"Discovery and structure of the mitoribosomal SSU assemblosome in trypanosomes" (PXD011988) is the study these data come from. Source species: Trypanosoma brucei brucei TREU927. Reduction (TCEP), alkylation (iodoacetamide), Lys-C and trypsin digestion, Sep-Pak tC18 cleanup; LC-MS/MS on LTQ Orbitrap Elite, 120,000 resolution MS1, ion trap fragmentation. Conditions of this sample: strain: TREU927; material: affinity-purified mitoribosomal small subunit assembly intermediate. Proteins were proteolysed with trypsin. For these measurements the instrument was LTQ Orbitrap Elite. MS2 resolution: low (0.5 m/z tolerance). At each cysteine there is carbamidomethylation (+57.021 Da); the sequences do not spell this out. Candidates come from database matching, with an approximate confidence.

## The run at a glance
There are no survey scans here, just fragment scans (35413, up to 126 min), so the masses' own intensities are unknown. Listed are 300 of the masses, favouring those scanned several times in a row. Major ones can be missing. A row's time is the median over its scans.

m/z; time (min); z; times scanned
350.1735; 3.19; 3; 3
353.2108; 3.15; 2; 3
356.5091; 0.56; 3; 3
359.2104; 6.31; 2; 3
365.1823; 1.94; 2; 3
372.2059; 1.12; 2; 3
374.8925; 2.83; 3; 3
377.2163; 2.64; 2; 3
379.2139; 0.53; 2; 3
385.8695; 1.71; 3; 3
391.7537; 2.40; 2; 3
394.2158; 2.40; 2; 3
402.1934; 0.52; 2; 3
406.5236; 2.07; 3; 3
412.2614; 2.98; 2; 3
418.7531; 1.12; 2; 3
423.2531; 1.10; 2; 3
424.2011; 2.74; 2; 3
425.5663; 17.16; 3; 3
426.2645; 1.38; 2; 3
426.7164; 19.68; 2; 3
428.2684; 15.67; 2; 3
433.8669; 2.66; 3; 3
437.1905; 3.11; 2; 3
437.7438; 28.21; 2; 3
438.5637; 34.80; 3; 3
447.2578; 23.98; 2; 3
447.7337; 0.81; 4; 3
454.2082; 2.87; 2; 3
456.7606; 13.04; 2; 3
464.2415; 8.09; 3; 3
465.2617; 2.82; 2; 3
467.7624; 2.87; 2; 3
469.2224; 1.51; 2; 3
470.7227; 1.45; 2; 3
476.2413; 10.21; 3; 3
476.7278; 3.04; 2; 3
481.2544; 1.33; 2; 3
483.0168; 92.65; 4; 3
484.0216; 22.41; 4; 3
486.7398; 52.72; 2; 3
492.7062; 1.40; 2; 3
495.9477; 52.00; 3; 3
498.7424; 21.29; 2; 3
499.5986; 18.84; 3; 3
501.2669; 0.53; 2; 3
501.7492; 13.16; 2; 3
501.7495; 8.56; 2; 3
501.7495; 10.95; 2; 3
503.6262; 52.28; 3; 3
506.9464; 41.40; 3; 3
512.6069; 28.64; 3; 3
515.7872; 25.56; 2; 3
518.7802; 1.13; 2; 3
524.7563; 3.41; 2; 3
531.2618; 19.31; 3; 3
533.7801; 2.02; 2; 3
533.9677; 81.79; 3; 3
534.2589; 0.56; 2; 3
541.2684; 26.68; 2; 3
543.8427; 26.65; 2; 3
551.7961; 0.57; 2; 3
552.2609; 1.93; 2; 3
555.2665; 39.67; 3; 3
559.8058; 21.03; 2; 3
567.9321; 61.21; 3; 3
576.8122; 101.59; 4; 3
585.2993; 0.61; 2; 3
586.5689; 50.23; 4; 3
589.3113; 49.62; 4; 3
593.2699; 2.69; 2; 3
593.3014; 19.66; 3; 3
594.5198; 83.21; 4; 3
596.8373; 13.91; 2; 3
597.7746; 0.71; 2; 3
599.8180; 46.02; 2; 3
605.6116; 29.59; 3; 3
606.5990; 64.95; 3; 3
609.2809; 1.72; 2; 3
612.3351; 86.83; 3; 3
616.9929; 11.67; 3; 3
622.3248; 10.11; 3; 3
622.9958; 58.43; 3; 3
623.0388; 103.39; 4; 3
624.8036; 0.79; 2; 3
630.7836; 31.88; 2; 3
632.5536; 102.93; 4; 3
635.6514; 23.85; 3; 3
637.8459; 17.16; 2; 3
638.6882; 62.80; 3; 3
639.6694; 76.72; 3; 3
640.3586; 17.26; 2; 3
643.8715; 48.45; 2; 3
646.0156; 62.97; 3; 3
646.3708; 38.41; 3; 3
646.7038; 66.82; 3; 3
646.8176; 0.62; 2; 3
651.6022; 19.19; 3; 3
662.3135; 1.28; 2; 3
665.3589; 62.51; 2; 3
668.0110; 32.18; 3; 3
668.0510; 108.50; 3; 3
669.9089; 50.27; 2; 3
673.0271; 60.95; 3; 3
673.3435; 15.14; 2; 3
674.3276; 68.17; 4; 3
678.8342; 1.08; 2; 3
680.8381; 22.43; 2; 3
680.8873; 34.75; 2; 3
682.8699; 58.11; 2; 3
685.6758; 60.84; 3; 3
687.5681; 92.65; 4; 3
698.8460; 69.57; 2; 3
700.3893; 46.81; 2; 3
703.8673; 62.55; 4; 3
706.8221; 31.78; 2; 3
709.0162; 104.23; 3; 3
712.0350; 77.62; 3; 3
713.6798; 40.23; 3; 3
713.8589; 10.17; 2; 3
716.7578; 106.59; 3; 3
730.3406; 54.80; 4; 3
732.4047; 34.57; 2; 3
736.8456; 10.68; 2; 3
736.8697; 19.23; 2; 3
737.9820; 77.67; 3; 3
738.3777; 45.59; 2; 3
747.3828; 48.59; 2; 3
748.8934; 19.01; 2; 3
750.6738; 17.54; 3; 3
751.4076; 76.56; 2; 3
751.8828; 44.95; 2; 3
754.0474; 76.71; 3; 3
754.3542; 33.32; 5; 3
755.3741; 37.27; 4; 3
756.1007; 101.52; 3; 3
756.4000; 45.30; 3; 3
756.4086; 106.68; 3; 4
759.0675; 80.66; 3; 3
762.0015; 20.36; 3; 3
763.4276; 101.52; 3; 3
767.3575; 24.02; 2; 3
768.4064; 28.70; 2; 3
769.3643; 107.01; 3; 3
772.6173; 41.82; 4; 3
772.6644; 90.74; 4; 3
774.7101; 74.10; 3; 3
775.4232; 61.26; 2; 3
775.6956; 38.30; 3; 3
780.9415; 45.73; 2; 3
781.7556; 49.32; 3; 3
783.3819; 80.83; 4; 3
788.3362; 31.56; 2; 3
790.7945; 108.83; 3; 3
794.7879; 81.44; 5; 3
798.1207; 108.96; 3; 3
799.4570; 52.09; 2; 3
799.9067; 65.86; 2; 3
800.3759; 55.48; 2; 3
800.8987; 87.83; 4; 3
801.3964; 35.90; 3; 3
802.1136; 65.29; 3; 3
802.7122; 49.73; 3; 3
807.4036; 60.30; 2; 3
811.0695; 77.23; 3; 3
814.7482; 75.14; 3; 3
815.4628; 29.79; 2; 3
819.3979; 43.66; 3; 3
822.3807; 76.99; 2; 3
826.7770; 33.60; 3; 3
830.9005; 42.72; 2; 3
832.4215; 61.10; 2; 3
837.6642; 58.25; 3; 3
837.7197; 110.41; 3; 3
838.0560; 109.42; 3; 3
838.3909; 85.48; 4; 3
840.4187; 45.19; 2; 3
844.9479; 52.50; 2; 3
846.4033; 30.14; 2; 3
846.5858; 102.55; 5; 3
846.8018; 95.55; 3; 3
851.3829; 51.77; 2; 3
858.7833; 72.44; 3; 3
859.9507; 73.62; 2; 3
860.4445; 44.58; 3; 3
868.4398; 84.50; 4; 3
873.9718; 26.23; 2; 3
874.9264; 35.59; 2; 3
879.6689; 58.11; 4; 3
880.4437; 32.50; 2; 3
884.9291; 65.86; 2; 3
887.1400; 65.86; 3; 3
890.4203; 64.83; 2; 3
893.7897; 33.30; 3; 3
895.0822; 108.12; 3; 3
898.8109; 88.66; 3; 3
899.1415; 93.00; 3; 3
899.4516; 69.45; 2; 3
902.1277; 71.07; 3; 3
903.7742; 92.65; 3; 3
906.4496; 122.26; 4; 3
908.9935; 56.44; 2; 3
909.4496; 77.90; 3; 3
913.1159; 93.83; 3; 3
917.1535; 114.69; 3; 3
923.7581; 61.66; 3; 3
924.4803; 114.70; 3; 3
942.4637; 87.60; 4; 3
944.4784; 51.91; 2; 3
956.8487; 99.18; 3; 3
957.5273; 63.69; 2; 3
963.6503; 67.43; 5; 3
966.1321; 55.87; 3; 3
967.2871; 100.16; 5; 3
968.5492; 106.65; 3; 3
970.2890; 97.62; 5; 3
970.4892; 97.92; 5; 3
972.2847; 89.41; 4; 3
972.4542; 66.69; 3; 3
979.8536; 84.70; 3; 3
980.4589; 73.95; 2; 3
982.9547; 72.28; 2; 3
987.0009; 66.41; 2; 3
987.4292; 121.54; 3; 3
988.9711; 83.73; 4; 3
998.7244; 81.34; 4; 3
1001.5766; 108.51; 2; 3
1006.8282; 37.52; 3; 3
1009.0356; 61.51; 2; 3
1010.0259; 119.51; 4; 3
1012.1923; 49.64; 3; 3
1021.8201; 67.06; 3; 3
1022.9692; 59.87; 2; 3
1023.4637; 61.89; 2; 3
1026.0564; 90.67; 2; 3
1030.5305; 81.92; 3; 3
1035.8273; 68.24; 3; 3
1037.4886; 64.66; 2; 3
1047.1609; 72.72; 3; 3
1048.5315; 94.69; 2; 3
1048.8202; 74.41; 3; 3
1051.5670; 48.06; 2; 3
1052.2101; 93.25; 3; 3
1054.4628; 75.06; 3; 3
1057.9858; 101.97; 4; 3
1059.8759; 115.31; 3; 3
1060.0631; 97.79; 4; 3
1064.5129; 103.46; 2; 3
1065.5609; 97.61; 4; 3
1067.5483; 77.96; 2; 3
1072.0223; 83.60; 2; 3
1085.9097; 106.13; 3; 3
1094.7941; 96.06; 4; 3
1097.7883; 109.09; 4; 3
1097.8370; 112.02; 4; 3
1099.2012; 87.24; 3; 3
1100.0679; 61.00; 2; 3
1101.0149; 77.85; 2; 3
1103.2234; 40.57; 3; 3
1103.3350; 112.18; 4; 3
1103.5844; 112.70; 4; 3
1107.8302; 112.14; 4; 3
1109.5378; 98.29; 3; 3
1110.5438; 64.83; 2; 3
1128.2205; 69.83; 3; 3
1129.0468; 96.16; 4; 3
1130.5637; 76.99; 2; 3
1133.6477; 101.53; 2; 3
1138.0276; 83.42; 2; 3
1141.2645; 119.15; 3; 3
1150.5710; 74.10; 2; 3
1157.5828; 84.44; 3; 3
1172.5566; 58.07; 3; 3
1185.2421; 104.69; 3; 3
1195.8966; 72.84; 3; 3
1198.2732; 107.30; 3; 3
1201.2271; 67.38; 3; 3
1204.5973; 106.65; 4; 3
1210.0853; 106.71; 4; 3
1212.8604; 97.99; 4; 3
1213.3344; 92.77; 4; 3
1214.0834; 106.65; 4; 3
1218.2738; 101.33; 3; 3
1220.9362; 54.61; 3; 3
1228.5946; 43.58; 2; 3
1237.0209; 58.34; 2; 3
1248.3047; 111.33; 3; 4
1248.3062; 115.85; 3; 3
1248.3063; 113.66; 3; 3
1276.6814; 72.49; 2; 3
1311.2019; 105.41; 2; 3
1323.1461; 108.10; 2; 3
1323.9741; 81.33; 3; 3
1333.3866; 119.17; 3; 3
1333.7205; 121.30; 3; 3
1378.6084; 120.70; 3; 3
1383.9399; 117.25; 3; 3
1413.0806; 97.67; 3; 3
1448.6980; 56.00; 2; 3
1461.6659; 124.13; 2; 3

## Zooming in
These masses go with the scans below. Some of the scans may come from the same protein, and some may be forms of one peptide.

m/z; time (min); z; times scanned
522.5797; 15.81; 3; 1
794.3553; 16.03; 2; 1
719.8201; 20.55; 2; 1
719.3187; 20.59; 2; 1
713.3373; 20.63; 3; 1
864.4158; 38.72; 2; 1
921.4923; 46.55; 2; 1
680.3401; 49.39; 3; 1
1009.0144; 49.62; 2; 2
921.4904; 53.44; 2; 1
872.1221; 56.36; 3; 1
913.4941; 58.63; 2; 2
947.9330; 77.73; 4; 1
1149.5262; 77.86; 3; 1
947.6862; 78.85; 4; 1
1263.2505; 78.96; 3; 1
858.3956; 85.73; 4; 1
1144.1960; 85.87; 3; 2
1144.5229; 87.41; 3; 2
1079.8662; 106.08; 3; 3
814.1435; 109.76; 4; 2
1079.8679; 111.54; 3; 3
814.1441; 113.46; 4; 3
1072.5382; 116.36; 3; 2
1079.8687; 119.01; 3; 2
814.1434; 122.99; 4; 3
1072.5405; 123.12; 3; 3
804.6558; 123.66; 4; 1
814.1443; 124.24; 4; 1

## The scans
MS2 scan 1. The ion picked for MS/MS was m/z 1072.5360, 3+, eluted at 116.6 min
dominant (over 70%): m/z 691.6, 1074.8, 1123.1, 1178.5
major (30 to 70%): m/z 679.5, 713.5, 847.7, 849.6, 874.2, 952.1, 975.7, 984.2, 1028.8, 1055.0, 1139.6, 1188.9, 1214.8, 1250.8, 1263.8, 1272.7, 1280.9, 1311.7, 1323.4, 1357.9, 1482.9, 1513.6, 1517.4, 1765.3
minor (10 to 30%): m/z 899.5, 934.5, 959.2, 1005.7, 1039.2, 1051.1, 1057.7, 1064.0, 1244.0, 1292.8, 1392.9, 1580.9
Top hit: ILVQVGEEATVGDAVCLIVDEASGVNSDEVK
Conf.: tentative
Also possible: -
Ions assigned: 691.6 [y(6)]; 847.7 [y(8)]; 934.5 [y(9)]; 984.2 [b(19)++]; 1005.7 [y(10)]; 1039.2 [y(20)++]

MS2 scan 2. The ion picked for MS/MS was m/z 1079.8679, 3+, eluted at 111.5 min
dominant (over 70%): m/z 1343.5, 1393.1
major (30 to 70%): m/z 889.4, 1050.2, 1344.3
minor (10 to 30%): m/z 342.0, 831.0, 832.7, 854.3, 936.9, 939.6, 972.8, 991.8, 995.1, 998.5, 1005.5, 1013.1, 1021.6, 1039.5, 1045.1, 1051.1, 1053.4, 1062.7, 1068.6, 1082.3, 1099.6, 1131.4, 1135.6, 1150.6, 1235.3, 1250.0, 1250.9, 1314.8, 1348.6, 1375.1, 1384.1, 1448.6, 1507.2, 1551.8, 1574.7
Top hit: ILVQVGEEATVGDAVCLIVDEASGVNSDEVK and a sodium ion in place of a proton (+21.982 Da), position not fixed by the fragments
Conf.: tentative
Also possible: -
Ions assigned: 832.7 [b(16)++]; 889.4 [b(17)++]; 939.6 [b(9)]; 995.1 [b(19)++]; 1005.5 [y(10)]; 1021.6 [y(19)++]; 1050.2 [y(20)++]; 1099.6 [y(21)++]; 1250.0 [y(24)++ or y(12)]; 1314.8 [y(25)++]; 1343.5 [y(26)++]; 1348.6 [y(13)]; 1375.1 [b(27)++]; 1393.1 [y(27)++]; 1574.7 [y(15)]

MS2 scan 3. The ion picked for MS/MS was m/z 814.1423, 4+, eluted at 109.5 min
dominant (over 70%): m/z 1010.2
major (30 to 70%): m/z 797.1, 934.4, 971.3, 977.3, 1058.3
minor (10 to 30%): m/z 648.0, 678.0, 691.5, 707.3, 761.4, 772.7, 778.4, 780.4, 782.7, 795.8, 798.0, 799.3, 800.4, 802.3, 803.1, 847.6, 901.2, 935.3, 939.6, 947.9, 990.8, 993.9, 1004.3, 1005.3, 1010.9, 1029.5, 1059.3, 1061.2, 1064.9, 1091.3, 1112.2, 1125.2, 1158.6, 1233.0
Top hit: ILVQVGEEATVGDAVCLIVDEASGVNSDEVK with a calcium ion in place of two protons (+37.947 Da); the site is not settled
Conf.: tentative
Also possible: -
Ions assigned: 691.5 [y(6)]; 847.6 [y(8)]; 934.4 [y(9)]; 935.3 [y(9) isotope]; 939.6 [b(9)]; 1029.5 [y(19)++]; 1058.3 [y(20)++]; 1125.2 [b(21)++]; 1233.0 [b(24)++]

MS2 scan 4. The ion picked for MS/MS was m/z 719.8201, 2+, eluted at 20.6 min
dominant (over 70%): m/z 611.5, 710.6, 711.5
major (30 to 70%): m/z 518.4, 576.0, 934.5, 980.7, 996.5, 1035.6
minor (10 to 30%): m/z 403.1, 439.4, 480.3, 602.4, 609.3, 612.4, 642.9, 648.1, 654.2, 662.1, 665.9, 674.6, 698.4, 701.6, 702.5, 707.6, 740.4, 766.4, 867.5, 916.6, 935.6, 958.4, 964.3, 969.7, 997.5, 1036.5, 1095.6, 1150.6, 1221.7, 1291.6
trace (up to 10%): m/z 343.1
Top hit: VGDAVETGDTWCK as its M+1 isotope
Conf.: fairly confident
Also possible: -
Ions assigned: 343.1 [b(4)]; 654.2 [b(7)-H2O]; 710.6 [parent-H2O++]; 766.4 [y(6)]; 867.5 [y(7)]; 996.5 [y(8)]; 997.5 [y(8) isotope]; 1095.6 [y(9)]; 1291.6 [b(12)]

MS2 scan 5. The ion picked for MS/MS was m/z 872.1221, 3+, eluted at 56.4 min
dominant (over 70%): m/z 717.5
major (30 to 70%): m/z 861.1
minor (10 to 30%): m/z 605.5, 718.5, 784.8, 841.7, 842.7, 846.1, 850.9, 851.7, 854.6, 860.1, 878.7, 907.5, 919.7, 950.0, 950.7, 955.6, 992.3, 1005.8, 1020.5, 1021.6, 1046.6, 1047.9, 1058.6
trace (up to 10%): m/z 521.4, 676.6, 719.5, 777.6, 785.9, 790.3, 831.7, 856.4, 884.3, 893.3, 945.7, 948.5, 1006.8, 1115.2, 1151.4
Top hit: PVVPVIATTPSTQNYTDIPVTNMR
Conf.: fairly confident
Also possible: -
Ions assigned: 521.4 [y(4)]; 605.5 [b(6) or y(10)++]; 676.6 [b(7)]; 717.5 [y(6)]; 718.5 [y(6) isotope]; 777.6 [b(8)]; 878.7 [b(9)]; 893.3 [b(17)++]; 919.7 [y(16)++]; 945.7 [y(8)]; 1005.8 [y(18)++]; 1046.6 [y(9)]; 1047.9 [b(20)++]; 1151.4 [y(21)-H2O++]

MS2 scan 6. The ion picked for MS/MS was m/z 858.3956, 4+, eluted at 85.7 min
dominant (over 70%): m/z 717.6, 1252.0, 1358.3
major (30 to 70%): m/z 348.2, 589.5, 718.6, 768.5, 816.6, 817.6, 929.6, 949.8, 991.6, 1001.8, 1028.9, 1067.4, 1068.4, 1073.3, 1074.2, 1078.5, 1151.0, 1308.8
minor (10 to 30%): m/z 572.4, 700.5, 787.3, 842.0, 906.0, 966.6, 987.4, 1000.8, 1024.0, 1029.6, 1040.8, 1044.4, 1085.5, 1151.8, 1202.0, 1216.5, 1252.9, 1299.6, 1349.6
Top hit: NVEIPHYYLFEECCAENMMALVQQLNSK
Conf.: fairly confident
Also possible: -
Ions assigned: 348.2 [y(3)]; 572.4 [y(5)-NH3]; 589.5 [y(5)]; 700.5 [y(6)-NH3]; 717.6 [y(6)]; 718.6 [y(6) isotope]; 816.6 [y(7)]; 817.6 [y(7) isotope]; 929.6 [y(8)]; 1000.8 [y(9)]; 1073.3 [y(26)+++]; 1151.0 [b(18)++]; 1216.5 [b(19)++]

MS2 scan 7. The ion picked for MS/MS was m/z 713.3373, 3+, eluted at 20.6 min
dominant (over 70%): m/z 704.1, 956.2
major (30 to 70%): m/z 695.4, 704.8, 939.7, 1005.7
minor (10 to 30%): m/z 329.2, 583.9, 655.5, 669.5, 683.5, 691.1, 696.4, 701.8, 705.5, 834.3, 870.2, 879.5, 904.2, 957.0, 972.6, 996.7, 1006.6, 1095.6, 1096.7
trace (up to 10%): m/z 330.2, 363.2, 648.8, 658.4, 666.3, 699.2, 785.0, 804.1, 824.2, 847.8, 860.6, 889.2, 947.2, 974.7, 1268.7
Top hit: KVGDAVETGDTWCKVETDK
Conf.: confident
Also possible: -
Ions assigned: 363.2 [y(3)]; 583.9 [y(9)++]; 699.2 [b(7)]; 701.8 [b(13)-NH3++ or b(13)-H2O++]; 785.0 [y(13)++]; 824.2 [b(15)++]; 834.3 [y(14)++]; 870.2 [y(15)++]; 879.5 [y(7)]; 956.2 [y(17)++]; 972.6 [b(10)]; 996.7 [b(18)++ or y(18)-H2O++]; 1005.7 [y(18)++]

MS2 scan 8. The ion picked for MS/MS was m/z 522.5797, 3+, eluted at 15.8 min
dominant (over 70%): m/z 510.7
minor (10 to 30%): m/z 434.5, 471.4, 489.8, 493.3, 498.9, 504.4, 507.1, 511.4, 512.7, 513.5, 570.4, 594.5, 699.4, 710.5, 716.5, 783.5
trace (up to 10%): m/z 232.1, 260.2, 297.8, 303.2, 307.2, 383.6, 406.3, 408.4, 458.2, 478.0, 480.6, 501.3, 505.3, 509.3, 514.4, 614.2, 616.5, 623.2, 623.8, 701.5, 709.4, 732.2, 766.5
Relative to scan 7, this peptide measures about 572.27 Da lighter. Recurring here: scan 7's b(7). Moved by the same mass, divided by the ion's charge: that scan's y(7) to 307.2 (y(2) here), y(9)++ to 297.8 (y(4)++ here), y(13)++ to 498.9 (y(8)++ here).
Top hit: KVGDAVETGDTWCK
Conf.: confident
Also possible: -
Ions assigned: 297.8 [y(4)++]; 307.2 [y(2)]; 434.5 [y(7)++]; 471.4 [b(5)]; 478.0 [b(10)-H2O++]; 493.3 [y(3)]; 498.9 [y(8)++]; 570.4 [b(6)]; 699.4 [b(7)]; 701.5 [b(13)-H2O++]; 709.4 [y(5)]; 710.5 [b(13)++ or y(13)-H2O++]; 766.5 [y(6)]; 783.5 [b(8)-NH3]

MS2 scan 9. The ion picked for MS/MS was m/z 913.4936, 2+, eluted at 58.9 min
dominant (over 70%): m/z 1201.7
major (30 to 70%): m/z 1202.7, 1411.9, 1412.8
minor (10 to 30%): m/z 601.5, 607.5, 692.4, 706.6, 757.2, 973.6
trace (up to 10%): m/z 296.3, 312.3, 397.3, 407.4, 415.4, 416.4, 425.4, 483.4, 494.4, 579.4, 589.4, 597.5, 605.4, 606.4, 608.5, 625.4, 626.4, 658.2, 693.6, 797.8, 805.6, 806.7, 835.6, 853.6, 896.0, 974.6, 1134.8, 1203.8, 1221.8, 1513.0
Top hit: LTVTPIPMPALSPTMEK
Conf.: confident
Also possible: -
Ions assigned: 296.3 [b(3)-H2O]; 397.3 [b(4)-H2O]; 407.4 [y(3)]; 415.4 [b(4)]; 416.4 [b(4) isotope]; 494.4 [b(5)-H2O]; 597.5 [a(6)]; 601.5 [y(11)++]; 605.4 [y(5)]; 606.4 [y(5) isotope]; 607.5 [b(6)-H2O]; 625.4 [b(6)]; 626.4 [b(6) isotope]; 658.2 [y(12)++]; 692.4 [y(6)]; 693.6 [y(6) isotope]; 706.6 [y(13)++]; 757.2 [y(14)++]; 805.6 [y(7)]; 806.7 [y(15)++]; 835.6 [b(8)-H2O]; 853.6 [b(8)]; 973.6 [y(9)]; 974.6 [y(9) isotope]; 1134.8 [b(11)]; 1201.7 [y(11)]; 1202.7 [y(11) isotope]; 1221.8 [b(12)]; 1411.9 [y(13)]; 1412.8 [y(13) isotope]; 1513.0 [y(14)]

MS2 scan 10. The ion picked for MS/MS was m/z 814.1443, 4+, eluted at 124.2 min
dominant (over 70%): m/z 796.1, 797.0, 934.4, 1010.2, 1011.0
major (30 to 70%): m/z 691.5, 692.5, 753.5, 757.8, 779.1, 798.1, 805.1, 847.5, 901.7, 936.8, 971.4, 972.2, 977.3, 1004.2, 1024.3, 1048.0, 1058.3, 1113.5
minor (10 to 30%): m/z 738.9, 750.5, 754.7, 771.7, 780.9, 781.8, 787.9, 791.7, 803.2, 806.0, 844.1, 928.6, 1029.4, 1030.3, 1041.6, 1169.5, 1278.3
Top hit: ILVQVGEEATVGDAVCLIVDEASGVNSDEVK with a potassium ion in place of a proton (+37.956 Da) (unlocalised)
Conf.: tentative
Also possible: -
Ions assigned: 691.5 [y(6)]; 750.5 [y(14)++]; 847.5 [y(8)]; 934.4 [y(9)]; 936.8 [y(17)++]; 1029.4 [y(19)++]; 1041.6 [b(20)++]; 1058.3 [y(20)++]

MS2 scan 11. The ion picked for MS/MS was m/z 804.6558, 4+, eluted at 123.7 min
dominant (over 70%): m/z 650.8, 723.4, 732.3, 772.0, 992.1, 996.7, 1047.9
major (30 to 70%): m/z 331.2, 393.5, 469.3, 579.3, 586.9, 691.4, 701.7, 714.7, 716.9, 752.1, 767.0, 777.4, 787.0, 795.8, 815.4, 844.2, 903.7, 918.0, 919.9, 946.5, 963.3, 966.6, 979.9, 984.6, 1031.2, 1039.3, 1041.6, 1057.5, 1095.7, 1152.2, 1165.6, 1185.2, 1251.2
Top hit: ILVQVGEEATVGDAVCLIVDEASGVNSDEVK
Conf.: tentative
Also possible: -
Ions assigned: 691.4 [y(6)]; 1039.3 [y(20)++]; 1041.6 [b(20)++]; 1185.2 [b(23)++]

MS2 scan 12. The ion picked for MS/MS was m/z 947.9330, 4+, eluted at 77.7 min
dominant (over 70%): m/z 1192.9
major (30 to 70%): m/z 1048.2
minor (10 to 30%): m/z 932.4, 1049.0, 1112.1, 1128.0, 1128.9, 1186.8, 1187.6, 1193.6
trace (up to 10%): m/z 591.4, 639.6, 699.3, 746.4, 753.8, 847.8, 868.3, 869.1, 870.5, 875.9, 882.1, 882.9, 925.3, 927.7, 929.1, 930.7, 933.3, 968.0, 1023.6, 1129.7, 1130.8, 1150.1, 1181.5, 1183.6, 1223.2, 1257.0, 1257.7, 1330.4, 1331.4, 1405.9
Top hit: NVEIPHYYLFEECCAENMMALVQQLN[Deamidated]SKGDGK
Conf.: tentative
Also possible: NVEIPHYYLFEECCAEN[Deamidated]MMALVQQLNSKGDGK, doubtful; NVEIPHYYLFEECCAENMMALVQQ[Deamidated]LNSKGDGK, doubtful; NVEIPHYYLFEECCAENMMALVQ[Deamidated]QLNSKGDGK, doubtful
Localization is not certain.
Ions assigned, assuming the first: 591.4 [y(6)]; 699.3 [y(19)+++]; 868.3 [y(16)++]; 925.3 [y(24)+++]; 932.4 [y(17)++]; 968.0 [y(18)++]; 1048.2 [y(19)++]; 1112.1 [y(28)+++]; 1128.0 [y(20)++]; 1183.6 [y(21)-H2O++]; 1186.8 [y(30)-H2O+++]; 1192.9 [y(21)++ or y(30)+++]; 1257.0 [y(22)++]

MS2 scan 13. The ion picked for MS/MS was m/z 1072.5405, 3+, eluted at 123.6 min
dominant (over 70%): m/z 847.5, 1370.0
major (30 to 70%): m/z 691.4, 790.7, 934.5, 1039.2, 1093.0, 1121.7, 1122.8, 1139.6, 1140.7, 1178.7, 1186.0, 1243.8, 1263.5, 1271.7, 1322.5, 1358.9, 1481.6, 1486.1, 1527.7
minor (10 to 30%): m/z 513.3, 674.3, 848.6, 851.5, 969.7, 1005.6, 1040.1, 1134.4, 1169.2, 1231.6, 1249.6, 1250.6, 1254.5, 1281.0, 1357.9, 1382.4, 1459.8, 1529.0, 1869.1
Top hit: ILVQVGEEATVGDAVCLIVDEASGVNSDEVK
Conf.: fairly confident
Also possible: -
Ions assigned: 674.3 [y(6)-NH3]; 691.4 [y(6)]; 790.7 [y(7)]; 847.5 [y(8)]; 848.6 [y(8) isotope]; 851.5 [b(8)-NH3]; 934.5 [y(9)]; 1005.6 [y(10)]; 1039.2 [y(20)++]; 1121.7 [b(11)-H2O]; 1122.8 [b(11)-H2O isotope]; 1134.4 [y(11)]; 1178.7 [b(12)-H2O]; 1231.6 [y(12)-H2O]; 1249.6 [y(12)]; 1250.6 [y(12) isotope]; 1254.5 [b(25)-H2O++]; 1263.5 [b(25)++]; 1481.6 [b(15)]; 1486.1 [b(29)++]

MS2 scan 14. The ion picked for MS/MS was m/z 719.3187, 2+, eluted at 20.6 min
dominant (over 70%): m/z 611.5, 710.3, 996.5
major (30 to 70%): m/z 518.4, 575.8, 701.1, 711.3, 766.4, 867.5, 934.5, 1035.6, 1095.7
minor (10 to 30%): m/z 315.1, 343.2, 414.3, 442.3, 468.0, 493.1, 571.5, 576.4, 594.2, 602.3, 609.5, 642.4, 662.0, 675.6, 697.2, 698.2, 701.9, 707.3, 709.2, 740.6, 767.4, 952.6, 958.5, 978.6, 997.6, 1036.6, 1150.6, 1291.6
Compared with scan 8, the neutral mass is about 128.09 Da lighter. Shared peaks include scan 8's y(5) and y(6). Moved by the same mass: scan 8's b(5) to 343.2 (b(4) here), b(6) to 442.3 (b(5) here).
Top hit: VGDAVETGDTWCK
Conf.: confident
Also possible: -
Ions assigned: 343.2 [b(4)]; 414.3 [a(5)]; 442.3 [b(5)]; 576.4 [y(4)-H2O]; 594.2 [y(4)]; 709.2 [y(5)]; 710.3 [parent-H2O++]; 766.4 [y(6)]; 767.4 [y(6) isotope]; 867.5 [y(7)]; 996.5 [y(8)]; 997.6 [y(8) isotope]; 1095.7 [y(9)]; 1291.6 [b(12)]

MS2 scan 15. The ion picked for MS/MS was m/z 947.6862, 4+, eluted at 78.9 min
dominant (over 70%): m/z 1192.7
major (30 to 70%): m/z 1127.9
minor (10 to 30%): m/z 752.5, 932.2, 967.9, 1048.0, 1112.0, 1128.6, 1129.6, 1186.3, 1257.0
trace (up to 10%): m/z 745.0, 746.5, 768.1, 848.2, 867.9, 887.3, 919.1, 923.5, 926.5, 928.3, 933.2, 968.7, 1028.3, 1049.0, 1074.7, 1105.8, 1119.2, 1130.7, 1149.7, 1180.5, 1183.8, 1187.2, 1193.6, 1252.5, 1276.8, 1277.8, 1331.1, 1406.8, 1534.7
Top hit: NVEIPHYYLFEECCAENMMALVQQLNSKGDGK
Conf.: fairly confident
Also possible: -
Ions assigned: 745.0 [y(14)++]; 768.1 [b(12)++]; 867.9 [y(16)++]; 887.3 [y(23)+++]; 932.2 [y(17)++]; 967.9 [y(18)++]; 1074.7 [y(10)]; 1127.9 [y(20)++]; 1257.0 [y(22)++]; 1276.8 [b(10)]; 1534.7 [b(12)]

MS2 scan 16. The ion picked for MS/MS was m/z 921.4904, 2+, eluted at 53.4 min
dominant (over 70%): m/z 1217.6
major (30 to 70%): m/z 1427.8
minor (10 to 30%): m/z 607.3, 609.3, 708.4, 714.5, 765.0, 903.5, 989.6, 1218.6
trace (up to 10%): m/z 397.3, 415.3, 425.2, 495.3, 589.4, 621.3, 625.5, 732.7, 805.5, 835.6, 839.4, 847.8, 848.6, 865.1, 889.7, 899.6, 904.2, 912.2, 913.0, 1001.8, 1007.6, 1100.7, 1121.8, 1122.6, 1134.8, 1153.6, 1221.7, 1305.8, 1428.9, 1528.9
Compared with scan 9, this peptide measures about 15.99 Da heavier. Recurring here: scan 9's b(4), b(6), b(11) and b(12). Shifted by that mass, divided by the ion's charge: that scan's y(5) to 621.3, y(6) to 708.4, y(9) to 989.6, y(11) to 1217.6, y(11)++ to 609.3.
Top hit: LTVTPIPMPALSPTM[Oxidation]EK
Conf.: fairly confident
Also possible: -
Ions assigned: 397.3 [b(4)-H2O]; 415.3 [b(4)]; 607.3 [b(6)-H2O]; 609.3 [y(11)++]; 621.3 [y(5)]; 625.5 [b(6)]; 708.4 [y(6)]; 714.5 [y(13)++]; 765.0 [y(14)++]; 805.5 [y(15)-H2O++]; 835.6 [b(8)-H2O]; 865.1 [y(16)++]; 989.6 [y(9)]; 1134.8 [b(11)]; 1217.6 [y(11)]; 1218.6 [y(11) isotope]; 1221.7 [b(12)]; 1427.8 [y(13)]; 1428.9 [y(13) isotope]; 1528.9 [y(14)]

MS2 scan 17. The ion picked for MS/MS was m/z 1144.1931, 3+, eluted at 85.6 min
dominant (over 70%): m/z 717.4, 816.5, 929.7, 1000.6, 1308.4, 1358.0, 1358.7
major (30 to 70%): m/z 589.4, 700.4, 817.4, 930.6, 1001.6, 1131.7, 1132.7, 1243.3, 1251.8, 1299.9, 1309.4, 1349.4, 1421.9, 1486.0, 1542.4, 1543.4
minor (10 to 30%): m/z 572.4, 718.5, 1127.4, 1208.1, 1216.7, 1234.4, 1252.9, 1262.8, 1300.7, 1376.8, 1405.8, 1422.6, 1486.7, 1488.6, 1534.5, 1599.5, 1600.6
Same neutral mass as scan 6, in a different charge state and at about the same time. Shared peaks include that scan's y(5), y(6), y(7), y(8) and y(9).
Top hit: NVEIPHYYLFEECCAENMMALVQQLNSK
Conf.: confident
Also possible: -
Ions assigned: 572.4 [y(5)-NH3]; 589.4 [y(5)]; 717.4 [y(6)]; 718.5 [y(6) isotope]; 816.5 [y(7)]; 817.4 [y(7) isotope]; 929.7 [y(8)]; 930.6 [y(8) isotope]; 1000.6 [y(9)]; 1001.6 [y(9) isotope]; 1131.7 [y(10)]; 1132.7 [y(10) isotope]; 1208.1 [y(20)++]; 1251.8 [b(20)++]; 1262.8 [y(11)]; 1308.4 [b(21)++]; 1358.0 [b(22)++]; 1376.8 [y(12)]; 1405.8 [b(11)]; 1421.9 [b(23)++]; 1486.0 [b(24)++]; 1488.6 [y(24)++]; 1542.4 [b(25)++]; 1599.5 [b(26)++]

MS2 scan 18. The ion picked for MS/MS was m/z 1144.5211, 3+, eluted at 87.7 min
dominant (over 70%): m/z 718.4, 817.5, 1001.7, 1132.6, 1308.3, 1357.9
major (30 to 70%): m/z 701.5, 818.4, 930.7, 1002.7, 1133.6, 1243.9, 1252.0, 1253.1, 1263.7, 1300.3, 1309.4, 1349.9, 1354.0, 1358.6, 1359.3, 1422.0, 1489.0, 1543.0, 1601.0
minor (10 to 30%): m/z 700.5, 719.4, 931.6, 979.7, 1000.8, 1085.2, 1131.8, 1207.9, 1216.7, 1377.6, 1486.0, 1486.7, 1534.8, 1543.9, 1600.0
Top hit: NVEIPHYYLFEECCAENMMALVQQLN[Deamidated]SK
Conf.: tentative
Also possible: NVEIPHYYLFEECCAENMMALVQ[Deamidated]QLNSK, doubtful; NVEIPHYYLFEECCAENMMALVQQ[Deamidated]LNSK, doubtful
Localization is not certain.
Ions assigned, assuming the first: 700.5 [y(6)-H2O]; 718.4 [y(6)]; 719.4 [y(6) isotope]; 817.5 [y(7)]; 818.4 [y(7) isotope]; 930.7 [y(8)]; 931.6 [y(8) isotope]; 1001.7 [y(9)]; 1002.7 [y(9) isotope]; 1085.2 [b(17)++]; 1132.6 [y(10)]; 1133.6 [y(10) isotope]; 1252.0 [b(20)++]; 1263.7 [y(11)]; 1308.3 [b(21)++]; 1357.9 [b(22)++]; 1422.0 [b(23)++]; 1486.0 [b(24)++]; 1489.0 [y(24)++]; 1534.8 [b(12)]; 1600.0 [b(26)++]

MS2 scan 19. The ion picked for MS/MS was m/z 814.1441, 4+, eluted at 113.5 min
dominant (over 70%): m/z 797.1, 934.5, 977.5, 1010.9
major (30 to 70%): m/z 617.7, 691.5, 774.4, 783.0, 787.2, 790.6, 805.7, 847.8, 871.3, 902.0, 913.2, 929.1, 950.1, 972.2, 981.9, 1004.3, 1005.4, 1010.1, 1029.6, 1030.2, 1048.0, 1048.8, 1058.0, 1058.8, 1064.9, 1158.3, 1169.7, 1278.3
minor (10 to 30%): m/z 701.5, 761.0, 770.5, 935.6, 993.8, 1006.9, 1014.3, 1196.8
Top hit: ILVQVGEEATVGDAVCLIVDEASGVNSDEVK with a potassium ion in place of a proton (+37.956 Da); the site is not settled
Conf.: tentative
Also possible: -
Ions assigned: 691.5 [y(6)]; 790.6 [y(7)]; 934.5 [y(9)]; 935.6 [y(9) isotope]; 972.2 [y(18)++]; 1029.6 [y(19)++]; 1058.0 [y(20)++]; 1158.3 [y(22)++]; 1196.8 [b(12)]

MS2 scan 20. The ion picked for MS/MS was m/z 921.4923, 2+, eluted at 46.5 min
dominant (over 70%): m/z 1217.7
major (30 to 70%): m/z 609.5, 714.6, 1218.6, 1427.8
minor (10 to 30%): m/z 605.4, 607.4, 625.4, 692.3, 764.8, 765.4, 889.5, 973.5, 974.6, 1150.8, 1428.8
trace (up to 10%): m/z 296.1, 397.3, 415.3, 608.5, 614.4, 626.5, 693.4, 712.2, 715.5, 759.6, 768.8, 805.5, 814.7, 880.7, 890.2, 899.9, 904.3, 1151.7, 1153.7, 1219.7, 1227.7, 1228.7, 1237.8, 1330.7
The same precursor as scan 16, but 7 min earlier. A modification may sit on another residue here, which would move the fragments between the two sites. The peaks in common include scan 16's b(4), b(6), y(11), y(11)++, y(13), y(13)++ and y(14)++.
Top hit: LTVTPIPM[Oxidation]PALSPTMEK
Conf.: confident
Also possible: -
Ions assigned: 296.1 [b(3)-H2O]; 397.3 [b(4)-H2O]; 415.3 [b(4)]; 605.4 [y(5)]; 607.4 [b(6)-H2O]; 608.5 [b(6)-H2O isotope]; 609.5 [y(11)++]; 625.4 [b(6)]; 626.5 [b(6) isotope]; 692.3 [y(6)]; 693.4 [y(6) isotope]; 714.6 [y(13)++]; 764.8 [y(14)++]; 805.5 [y(7)]; 814.7 [y(15)++]; 973.5 [y(9)]; 974.6 [y(9) isotope]; 1150.8 [b(11)]; 1151.7 [b(11) isotope]; 1217.7 [y(11)]; 1218.6 [y(11) isotope]; 1237.8 [b(12)]; 1330.7 [y(12)]; 1427.8 [y(13)]; 1428.8 [y(13) isotope]

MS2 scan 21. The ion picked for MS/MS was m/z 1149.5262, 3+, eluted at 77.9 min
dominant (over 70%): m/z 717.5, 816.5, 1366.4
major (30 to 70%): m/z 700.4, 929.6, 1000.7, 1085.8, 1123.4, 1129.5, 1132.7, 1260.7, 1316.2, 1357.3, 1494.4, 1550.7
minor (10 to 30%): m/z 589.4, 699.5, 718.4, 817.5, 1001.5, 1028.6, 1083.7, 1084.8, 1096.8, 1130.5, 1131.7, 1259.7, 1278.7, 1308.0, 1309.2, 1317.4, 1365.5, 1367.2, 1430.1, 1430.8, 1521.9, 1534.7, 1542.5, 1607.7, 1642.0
Compared with scan 17, the neutral mass is about 16.00 Da heavier. Shared peaks include scan 17's y(5), y(6), y(7), y(8), y(9) and y(10). Shifted by that mass, divided by the ion's charge: that scan's b(21)++ to 1316.2, b(22)++ to 1365.5, b(23)++ to 1430.1, b(26)++ to 1607.7, y(11) to 1278.7.
Top hit: NVEIPHYYLFEECCAENM[Oxidation]MALVQQLNSK
Conf.: leaning
Also possible: NVEIPHYYLFEECCAENMM[Oxidation]ALVQQLNSK, doubtful
Localization is not certain.
Ions assigned, assuming the first: 589.4 [y(5)]; 699.5 [y(6)-H2O]; 700.4 [y(6)-NH3]; 717.5 [y(6)]; 718.4 [y(6) isotope]; 816.5 [y(7)]; 817.5 [y(7) isotope]; 929.6 [y(8)]; 1000.7 [y(9)]; 1001.5 [y(9) isotope]; 1085.8 [y(18)++]; 1129.5 [b(9)]; 1130.5 [b(9) isotope]; 1131.7 [y(10)]; 1259.7 [b(20)++ or b(10)-NH3]; 1260.7 [y(11)-H2O]; 1278.7 [y(11)]; 1316.2 [b(21)++]; 1365.5 [b(22)++]; 1430.1 [b(23)++]; 1521.9 [y(13)]; 1534.7 [b(12)]; 1607.7 [b(26)++]; 1642.0 [b(27)-H2O++]

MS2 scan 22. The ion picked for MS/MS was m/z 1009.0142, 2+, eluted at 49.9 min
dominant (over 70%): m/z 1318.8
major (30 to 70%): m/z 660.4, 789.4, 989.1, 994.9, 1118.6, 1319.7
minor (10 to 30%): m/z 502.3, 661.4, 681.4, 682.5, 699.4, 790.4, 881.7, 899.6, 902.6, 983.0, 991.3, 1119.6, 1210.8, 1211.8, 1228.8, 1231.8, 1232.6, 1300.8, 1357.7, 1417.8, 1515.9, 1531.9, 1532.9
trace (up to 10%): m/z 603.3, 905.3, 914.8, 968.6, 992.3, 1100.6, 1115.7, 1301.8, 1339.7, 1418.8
Top hit: TAAELNVSLDTIEGTGGGVGR
Conf.: confident
Also possible: -
Ions assigned: 502.3 [y(6)]; 603.3 [y(7)]; 660.4 [y(8)]; 661.4 [y(8) isotope]; 681.4 [b(7)-H2O]; 682.5 [b(7)-NH3]; 699.4 [b(7)]; 789.4 [y(9)]; 790.4 [y(9) isotope]; 881.7 [b(9)-H2O]; 899.6 [b(9)]; 902.6 [y(10)]; 1100.6 [y(12)-H2O]; 1115.7 [b(11)]; 1118.6 [y(12)]; 1119.6 [y(12) isotope]; 1210.8 [b(12)-H2O]; 1211.8 [b(12)-H2O isotope]; 1228.8 [b(12)]; 1231.8 [y(13)]; 1232.6 [y(13) isotope]; 1300.8 [y(14)-H2O]; 1301.8 [y(14)-H2O isotope]; 1318.8 [y(14)]; 1319.7 [y(14) isotope]; 1339.7 [b(13)-H2O]; 1357.7 [b(13)]; 1417.8 [y(15)]; 1418.8 [y(15) isotope]; 1515.9 [b(15)]; 1531.9 [y(16)]; 1532.9 [y(16) isotope]

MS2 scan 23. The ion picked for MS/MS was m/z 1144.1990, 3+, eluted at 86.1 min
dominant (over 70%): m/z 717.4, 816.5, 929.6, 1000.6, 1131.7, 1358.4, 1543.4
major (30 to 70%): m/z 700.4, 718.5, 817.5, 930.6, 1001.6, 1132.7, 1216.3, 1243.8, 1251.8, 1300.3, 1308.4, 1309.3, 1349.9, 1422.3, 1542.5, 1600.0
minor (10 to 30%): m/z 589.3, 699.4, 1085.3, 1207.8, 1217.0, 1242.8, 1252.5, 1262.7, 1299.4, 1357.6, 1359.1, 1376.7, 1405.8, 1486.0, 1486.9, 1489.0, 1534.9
Same precursor as scan 17 and at about the same time. The peaks in common include scan 17's y(5), y(6), y(7), y(8), y(9), y(10), y(11) and y(12).
Top hit: NVEIPHYYLFEECCAENMMALVQQLNSK
Conf.: fairly confident
Also possible: -
Ions assigned: 589.3 [y(5)]; 699.4 [y(6)-H2O]; 717.4 [y(6)]; 718.5 [y(6) isotope]; 816.5 [y(7)]; 817.5 [y(7) isotope]; 929.6 [y(8)]; 930.6 [y(8) isotope]; 1000.6 [y(9)]; 1001.6 [y(9) isotope]; 1085.3 [b(17)++]; 1131.7 [y(10)]; 1132.7 [y(10) isotope]; 1207.8 [b(19)-NH3++ or y(20)++]; 1216.3 [b(19)++]; 1242.8 [b(20)-H2O++]; 1251.8 [b(20)++]; 1262.7 [y(11)]; 1299.4 [b(21)-H2O++ or b(21)-NH3++]; 1308.4 [b(21)++]; 1357.6 [b(22)++]; 1376.7 [y(12)]; 1405.8 [b(11)]; 1486.0 [b(24)++]; 1534.9 [b(12)]; 1542.5 [b(25)++]

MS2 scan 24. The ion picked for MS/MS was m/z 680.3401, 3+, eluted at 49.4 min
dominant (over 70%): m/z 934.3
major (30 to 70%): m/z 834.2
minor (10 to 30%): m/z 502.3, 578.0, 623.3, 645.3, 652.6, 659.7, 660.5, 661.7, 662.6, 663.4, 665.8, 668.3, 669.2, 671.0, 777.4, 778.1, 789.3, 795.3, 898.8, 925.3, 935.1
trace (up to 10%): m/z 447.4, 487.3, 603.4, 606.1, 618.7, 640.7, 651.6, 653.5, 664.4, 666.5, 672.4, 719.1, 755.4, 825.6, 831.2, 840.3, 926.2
Top hit: TAAELNVSLDTIEGTGGGVGR with a sodium ion in place of a proton (+21.982 Da); the site is not settled
Conf.: tentative
Also possible: -
Ions assigned: 502.3 [y(6) or y(11)++]; 603.4 [y(7)]; 660.5 [y(8)]; 661.7 [y(8) isotope]; 671.0 [y(14)++]; 719.1 [b(14)++]; 777.4 [y(16)++]; 789.3 [y(9)]; 834.2 [y(17)++]; 898.8 [y(18)++]; 934.3 [y(19)++]

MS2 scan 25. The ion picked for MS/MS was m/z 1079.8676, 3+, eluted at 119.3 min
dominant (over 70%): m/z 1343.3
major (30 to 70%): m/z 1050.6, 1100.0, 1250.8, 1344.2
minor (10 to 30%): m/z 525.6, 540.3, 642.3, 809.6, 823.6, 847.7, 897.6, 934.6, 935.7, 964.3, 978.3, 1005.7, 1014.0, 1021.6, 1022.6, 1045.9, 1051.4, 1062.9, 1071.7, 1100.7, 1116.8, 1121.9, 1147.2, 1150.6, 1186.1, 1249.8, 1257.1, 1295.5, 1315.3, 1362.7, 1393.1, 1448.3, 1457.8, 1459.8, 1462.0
Top hit: ILVQVGEEATVGDAVCLIVDEASGVNSDEVK plus a sodium ion in place of a proton (+21.982 Da), site not determined
Conf.: tentative
Also possible: -
Ions assigned: 525.6 [a(5)]; 847.7 [y(8)]; 934.6 [y(9)]; 964.3 [y(18)++]; 1005.7 [y(10)]; 1021.6 [y(19)++]; 1100.0 [y(21)++]; 1343.3 [y(26)++]; 1393.1 [y(27)++]

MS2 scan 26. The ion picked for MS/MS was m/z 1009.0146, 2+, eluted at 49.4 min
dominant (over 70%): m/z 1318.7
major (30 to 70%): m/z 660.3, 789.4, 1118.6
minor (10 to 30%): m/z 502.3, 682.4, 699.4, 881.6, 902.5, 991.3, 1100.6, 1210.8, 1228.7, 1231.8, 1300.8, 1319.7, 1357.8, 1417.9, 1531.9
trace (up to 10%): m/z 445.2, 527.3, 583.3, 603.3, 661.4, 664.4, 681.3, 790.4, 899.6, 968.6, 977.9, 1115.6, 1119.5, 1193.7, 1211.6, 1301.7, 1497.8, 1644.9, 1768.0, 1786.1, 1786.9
Same precursor as scan 22. Shared peaks include scan 22's y(8), y(9), y(10), y(12), y(13), y(14), y(15) and y(16).
Top hit: TAAELNVSLDTIEGTGGGVGR
Conf.: confident
Also possible: -
Ions assigned: 445.2 [y(5)]; 502.3 [y(6)]; 583.3 [b(6)-NH3]; 603.3 [y(7)]; 660.3 [y(8)]; 661.4 [y(8) isotope]; 681.3 [b(7)-H2O]; 682.4 [b(7)-NH3]; 699.4 [b(7)]; 789.4 [y(9)]; 790.4 [y(9) isotope]; 881.6 [b(9)-H2O]; 899.6 [b(9)]; 902.5 [y(10)]; 1100.6 [y(12)-H2O]; 1115.6 [b(11)]; 1118.6 [y(12)]; 1119.5 [y(12) isotope]; 1210.8 [b(12)-H2O]; 1228.7 [b(12)]; 1231.8 [y(13)]; 1300.8 [y(14)-H2O]; 1318.7 [y(14)]; 1319.7 [y(14) isotope]; 1357.8 [b(13)]; 1417.9 [y(15)]; 1497.8 [b(15)-H2O]; 1531.9 [y(16)]; 1644.9 [y(17)]; 1768.0 [b(19)-H2O]; 1786.1 [b(19)]; 1786.9 [b(19) isotope]

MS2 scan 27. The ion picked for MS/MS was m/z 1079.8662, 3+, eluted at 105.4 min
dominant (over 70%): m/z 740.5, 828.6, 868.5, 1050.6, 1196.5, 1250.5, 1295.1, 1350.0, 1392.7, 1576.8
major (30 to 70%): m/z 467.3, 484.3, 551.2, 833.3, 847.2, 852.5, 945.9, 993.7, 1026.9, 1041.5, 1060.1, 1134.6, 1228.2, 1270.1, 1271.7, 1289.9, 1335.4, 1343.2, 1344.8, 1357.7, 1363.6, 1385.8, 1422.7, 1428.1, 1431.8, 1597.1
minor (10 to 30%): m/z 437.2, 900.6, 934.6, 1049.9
Top hit: ILVQVGEEATVGDAVCLIVDEASGVNSDEVK with a sodium ion in place of a proton (+21.982 Da) (unlocalised)
Conf.: tentative
Also possible: -
Ions assigned: 437.2 [b(4)-NH3]; 868.5 [b(8)]; 934.6 [y(9) or b(18)++]; 1049.9 [y(20)++]; 1134.6 [y(11)]; 1196.5 [b(23)++ or b(12)]; 1250.5 [y(24)++]; 1271.7 [y(12)]; 1343.2 [y(26)++]; 1392.7 [y(27)++]

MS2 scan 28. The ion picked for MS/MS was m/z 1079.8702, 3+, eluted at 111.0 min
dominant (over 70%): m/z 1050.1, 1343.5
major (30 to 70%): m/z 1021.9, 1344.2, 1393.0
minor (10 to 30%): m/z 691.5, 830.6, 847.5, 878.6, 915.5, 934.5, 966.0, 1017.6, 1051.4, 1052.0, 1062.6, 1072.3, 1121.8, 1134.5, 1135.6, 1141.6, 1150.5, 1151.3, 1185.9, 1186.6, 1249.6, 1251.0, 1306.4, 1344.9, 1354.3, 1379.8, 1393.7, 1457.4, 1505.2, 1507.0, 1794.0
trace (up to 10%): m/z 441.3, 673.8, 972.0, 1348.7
Top hit: ILVQVGEEATVGDAVCLIVDEASGVNSDEVK, carrying a sodium ion in place of a proton (+21.982 Da) at an undetermined site
Conf.: tentative
Also possible: -
Ions assigned: 691.5 [y(6)]; 830.6 [y(8)-NH3]; 847.5 [y(8)]; 934.5 [y(9)]; 1021.9 [y(19)++]; 1050.1 [y(20)++]; 1121.8 [b(11)-H2O]; 1134.5 [y(11)]; 1150.5 [y(22)++]; 1185.9 [y(23)++]; 1249.6 [y(12)]; 1343.5 [y(26)++]; 1348.7 [y(13)]; 1393.0 [y(27)++]

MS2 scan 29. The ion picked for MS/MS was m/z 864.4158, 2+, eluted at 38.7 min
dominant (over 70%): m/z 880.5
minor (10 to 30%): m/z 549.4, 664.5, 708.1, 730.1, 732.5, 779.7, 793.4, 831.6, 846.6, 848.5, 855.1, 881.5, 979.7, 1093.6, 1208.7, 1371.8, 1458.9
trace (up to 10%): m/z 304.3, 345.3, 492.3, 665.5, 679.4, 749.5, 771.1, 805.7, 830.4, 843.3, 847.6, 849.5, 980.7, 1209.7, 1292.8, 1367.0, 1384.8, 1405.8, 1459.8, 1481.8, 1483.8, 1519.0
Top hit: AVVSYDNVSEDGFVAR
Conf.: confident
Also possible: -
Ions assigned: 345.3 [y(3)]; 549.4 [y(5)]; 664.5 [y(6)]; 665.5 [y(6) isotope]; 730.1 [y(13)++]; 732.5 [b(7)-NH3]; 749.5 [b(7)]; 779.7 [y(14)++]; 793.4 [y(7)]; 830.4 [b(8)-H2O]; 831.6 [b(8)-NH3]; 848.5 [b(8)]; 849.5 [b(8) isotope]; 880.5 [y(8)]; 881.5 [y(8) isotope]; 979.7 [y(9)]; 980.7 [y(9) isotope]; 1093.6 [y(10)]; 1208.7 [y(11)]; 1209.7 [y(11) isotope]; 1371.8 [y(12)]; 1458.9 [y(13)]; 1459.8 [y(13) isotope]

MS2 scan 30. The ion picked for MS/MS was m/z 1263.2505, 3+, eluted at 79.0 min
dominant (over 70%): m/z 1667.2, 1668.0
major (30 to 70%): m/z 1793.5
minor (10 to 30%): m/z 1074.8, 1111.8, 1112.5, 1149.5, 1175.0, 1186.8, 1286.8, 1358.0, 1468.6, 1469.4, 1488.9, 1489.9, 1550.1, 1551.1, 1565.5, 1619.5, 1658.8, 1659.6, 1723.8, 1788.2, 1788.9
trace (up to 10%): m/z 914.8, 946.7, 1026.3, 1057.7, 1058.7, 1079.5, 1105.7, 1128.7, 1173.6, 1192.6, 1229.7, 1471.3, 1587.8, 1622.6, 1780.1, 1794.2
Against scan 23, the neutral mass is about 357.15 Da heavier. Shifted by that mass: scan 23's y(5) to 946.7 (y(9) here), y(6) to 1074.8 (y(10) here), y(7) to 1173.6 (y(11) here), y(8) to 1286.8 (y(12) here), y(10) to 1488.9 (y(14) here).
Top hit: NVEIPHYYLFEECCAENMMALVQQLNSKGDGK
Conf.: fairly confident
Also possible: -
Ions assigned: 946.7 [y(9)]; 1057.7 [y(10)-NH3]; 1058.7 [y(10)-NH3 isotope]; 1074.8 [y(10)]; 1079.5 [y(27)+++]; 1111.8 [b(9)-H2O or y(28)+++]; 1149.5 [y(29)+++]; 1173.6 [y(11)]; 1286.8 [y(12)]; 1358.0 [y(13) or b(22)++]; 1468.6 [y(25)++]; 1488.9 [y(14)]; 1550.1 [y(26)++]; 1667.2 [y(28)++]; 1723.8 [y(29)++]; 1788.2 [y(30)++]

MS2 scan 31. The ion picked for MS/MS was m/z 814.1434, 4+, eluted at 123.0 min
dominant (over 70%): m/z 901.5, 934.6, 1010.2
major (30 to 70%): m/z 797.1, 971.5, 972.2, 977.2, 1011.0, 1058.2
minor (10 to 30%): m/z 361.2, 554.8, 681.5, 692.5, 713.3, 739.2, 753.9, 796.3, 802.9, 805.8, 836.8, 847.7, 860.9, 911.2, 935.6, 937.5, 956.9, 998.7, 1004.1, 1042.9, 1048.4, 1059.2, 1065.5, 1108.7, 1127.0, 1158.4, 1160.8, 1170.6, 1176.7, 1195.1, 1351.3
Top hit: ILVQVGEEATVGDAVCLIVDEASGVNSDEVK + a potassium ion in place of a proton (+37.956 Da) (site open)
Conf.: tentative
Also possible: -
Ions assigned: 934.6 [y(9) or b(18)++]; 972.2 [y(18)++]; 1058.2 [y(20)++]; 1158.4 [y(22)++]; 1160.8 [b(22)++]; 1195.1 [b(23)-H2O++]; 1351.3 [y(26)++]

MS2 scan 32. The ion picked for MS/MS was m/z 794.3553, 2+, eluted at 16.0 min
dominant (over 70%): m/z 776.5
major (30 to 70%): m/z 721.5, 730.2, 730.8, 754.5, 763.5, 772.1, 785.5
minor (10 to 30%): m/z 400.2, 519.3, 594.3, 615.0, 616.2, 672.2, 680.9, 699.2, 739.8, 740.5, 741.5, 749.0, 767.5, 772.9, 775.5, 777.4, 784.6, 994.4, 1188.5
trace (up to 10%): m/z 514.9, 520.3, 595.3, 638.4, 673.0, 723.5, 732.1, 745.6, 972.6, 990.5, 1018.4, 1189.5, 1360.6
Top hit: unassigned

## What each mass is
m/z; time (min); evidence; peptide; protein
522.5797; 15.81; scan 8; KVGDAVETGDTWCK; Dihydrolipoamide acetyltransferase component of pyruvate dehydrogenase complex (Q38AK7)
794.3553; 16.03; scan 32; unlabelled; -
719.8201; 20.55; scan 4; VGDAVETGDTWCK as its M+1 isotope; Dihydrolipoamide acetyltransferase component of pyruvate dehydrogenase complex (Q38AK7)
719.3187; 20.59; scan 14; VGDAVETGDTWCK; Dihydrolipoamide acetyltransferase component of pyruvate dehydrogenase complex (Q38AK7)
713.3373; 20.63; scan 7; KVGDAVETGDTWCKVETDK; Dihydrolipoamide acetyltransferase component of pyruvate dehydrogenase complex (Q38AK7)
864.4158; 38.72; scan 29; AVVSYDNVSEDGFVAR; Dihydrolipoamide acetyltransferase component of pyruvate dehydrogenase complex (Q38AK7)
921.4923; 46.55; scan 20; LTVTPIPM[Oxidation]PALSPTMEK; Dihydrolipoamide acetyltransferase component of pyruvate dehydrogenase complex (Q38AK7)
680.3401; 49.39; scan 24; TAAELNVSLDTIEGTGGGVGR + a sodium ion in place of a proton (+21.982 Da) (site open) (only a guess); Dihydrolipoamide acetyltransferase component of pyruvate dehydrogenase complex (Q38AK7), if the peptide is right
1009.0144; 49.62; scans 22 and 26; TAAELNVSLDTIEGTGGGVGR; Dihydrolipoamide acetyltransferase component of pyruvate dehydrogenase complex (Q38AK7)
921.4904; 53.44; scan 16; LTVTPIPMPALSPTM[Oxidation]EK; Dihydrolipoamide acetyltransferase component of pyruvate dehydrogenase complex (Q38AK7)
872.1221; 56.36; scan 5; PVVPVIATTPSTQNYTDIPVTNMR; Dihydrolipoamide acetyltransferase component of pyruvate dehydrogenase complex (Q38AK7)
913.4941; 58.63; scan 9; LTVTPIPMPALSPTMEK; Dihydrolipoamide acetyltransferase component of pyruvate dehydrogenase complex (Q38AK7)
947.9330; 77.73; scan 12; NVEIPHYYLFEECCAENMMALVQQLN[Deamidated]SKGDGK (site uncertain); Dihydrolipoamide acetyltransferase component of pyruvate dehydrogenase complex (Q38AK7)
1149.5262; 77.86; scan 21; NVEIPHYYLFEECCAENM[Oxidation]MALVQQLNSK (site uncertain); Dihydrolipoamide acetyltransferase component of pyruvate dehydrogenase complex (Q38AK7)
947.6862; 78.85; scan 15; NVEIPHYYLFEECCAENMMALVQQLNSKGDGK; Dihydrolipoamide acetyltransferase component of pyruvate dehydrogenase complex (Q38AK7)
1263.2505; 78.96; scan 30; NVEIPHYYLFEECCAENMMALVQQLNSKGDGK; Dihydrolipoamide acetyltransferase component of pyruvate dehydrogenase complex (Q38AK7)
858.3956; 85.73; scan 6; NVEIPHYYLFEECCAENMMALVQQLNSK; Dihydrolipoamide acetyltransferase component of pyruvate dehydrogenase complex (Q38AK7)
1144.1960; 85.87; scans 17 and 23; NVEIPHYYLFEECCAENMMALVQQLNSK; Dihydrolipoamide acetyltransferase component of pyruvate dehydrogenase complex (Q38AK7)
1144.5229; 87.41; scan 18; NVEIPHYYLFEECCAENMMALVQQLN[Deamidated]SK (site uncertain); Dihydrolipoamide acetyltransferase component of pyruvate dehydrogenase complex (Q38AK7)
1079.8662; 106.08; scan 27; ILVQVGEEATVGDAVCLIVDEASGVNSDEVK with a sodium ion in place of a proton (+21.982 Da); the site is not settled (only a guess); Dihydrolipoamide acetyltransferase component of pyruvate dehydrogenase complex (Q38AK7), if the peptide is right
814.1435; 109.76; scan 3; ILVQVGEEATVGDAVCLIVDEASGVNSDEVK and a calcium ion in place of two protons (+37.947 Da), position not fixed by the fragments (only a guess); Dihydrolipoamide acetyltransferase component of pyruvate dehydrogenase complex (Q38AK7), if the peptide is right
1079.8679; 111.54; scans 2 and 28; ILVQVGEEATVGDAVCLIVDEASGVNSDEVK + a sodium ion in place of a proton (+21.982 Da) (site open) (only a guess); Dihydrolipoamide acetyltransferase component of pyruvate dehydrogenase complex (Q38AK7), if the peptide is right
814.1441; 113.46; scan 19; ILVQVGEEATVGDAVCLIVDEASGVNSDEVK and a potassium ion in place of a proton (+37.956 Da), position not fixed by the fragments (only a guess); Dihydrolipoamide acetyltransferase component of pyruvate dehydrogenase complex (Q38AK7), if the peptide is right
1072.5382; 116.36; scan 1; ILVQVGEEATVGDAVCLIVDEASGVNSDEVK (uncertain); Dihydrolipoamide acetyltransferase component of pyruvate dehydrogenase complex (Q38AK7), if the peptide is right
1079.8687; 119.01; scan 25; ILVQVGEEATVGDAVCLIVDEASGVNSDEVK with a sodium ion in place of a proton (+21.982 Da) (unlocalised) (only a guess); Dihydrolipoamide acetyltransferase component of pyruvate dehydrogenase complex (Q38AK7), if the peptide is right
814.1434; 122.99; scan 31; ILVQVGEEATVGDAVCLIVDEASGVNSDEVK plus a potassium ion in place of a proton (+37.956 Da), site not determined (only a guess); Dihydrolipoamide acetyltransferase component of pyruvate dehydrogenase complex (Q38AK7), if the peptide is right
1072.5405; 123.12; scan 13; ILVQVGEEATVGDAVCLIVDEASGVNSDEVK; Dihydrolipoamide acetyltransferase component of pyruvate dehydrogenase complex (Q38AK7)
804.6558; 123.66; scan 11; ILVQVGEEATVGDAVCLIVDEASGVNSDEVK (uncertain); Dihydrolipoamide acetyltransferase component of pyruvate dehydrogenase complex (Q38AK7), if the peptide is right
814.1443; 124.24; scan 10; ILVQVGEEATVGDAVCLIVDEASGVNSDEVK, carrying a potassium ion in place of a proton (+37.956 Da) at an undetermined site (only a guess); Dihydrolipoamide acetyltransferase component of pyruvate dehydrogenase complex (Q38AK7), if the peptide is right

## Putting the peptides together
- Scans 4, 5, 6, 7, 8, 9, 12, 13, 14, 15, 16, 17, 18, 20, 21, 22, 23, 26, 29 and 30: 10 peptides of Dihydrolipoamide acetyltransferase component of pyruvate dehydrogenase complex (Tb10.6k15.3080, Q38AK7). These scans cover residues 19-35, 44-109, 157-177, 203-226 and 238-269 of its 451 residues. Scans 1, 2, 3, 10, 11, 19, 24, 25, 27, 28 and 31 may belong here too.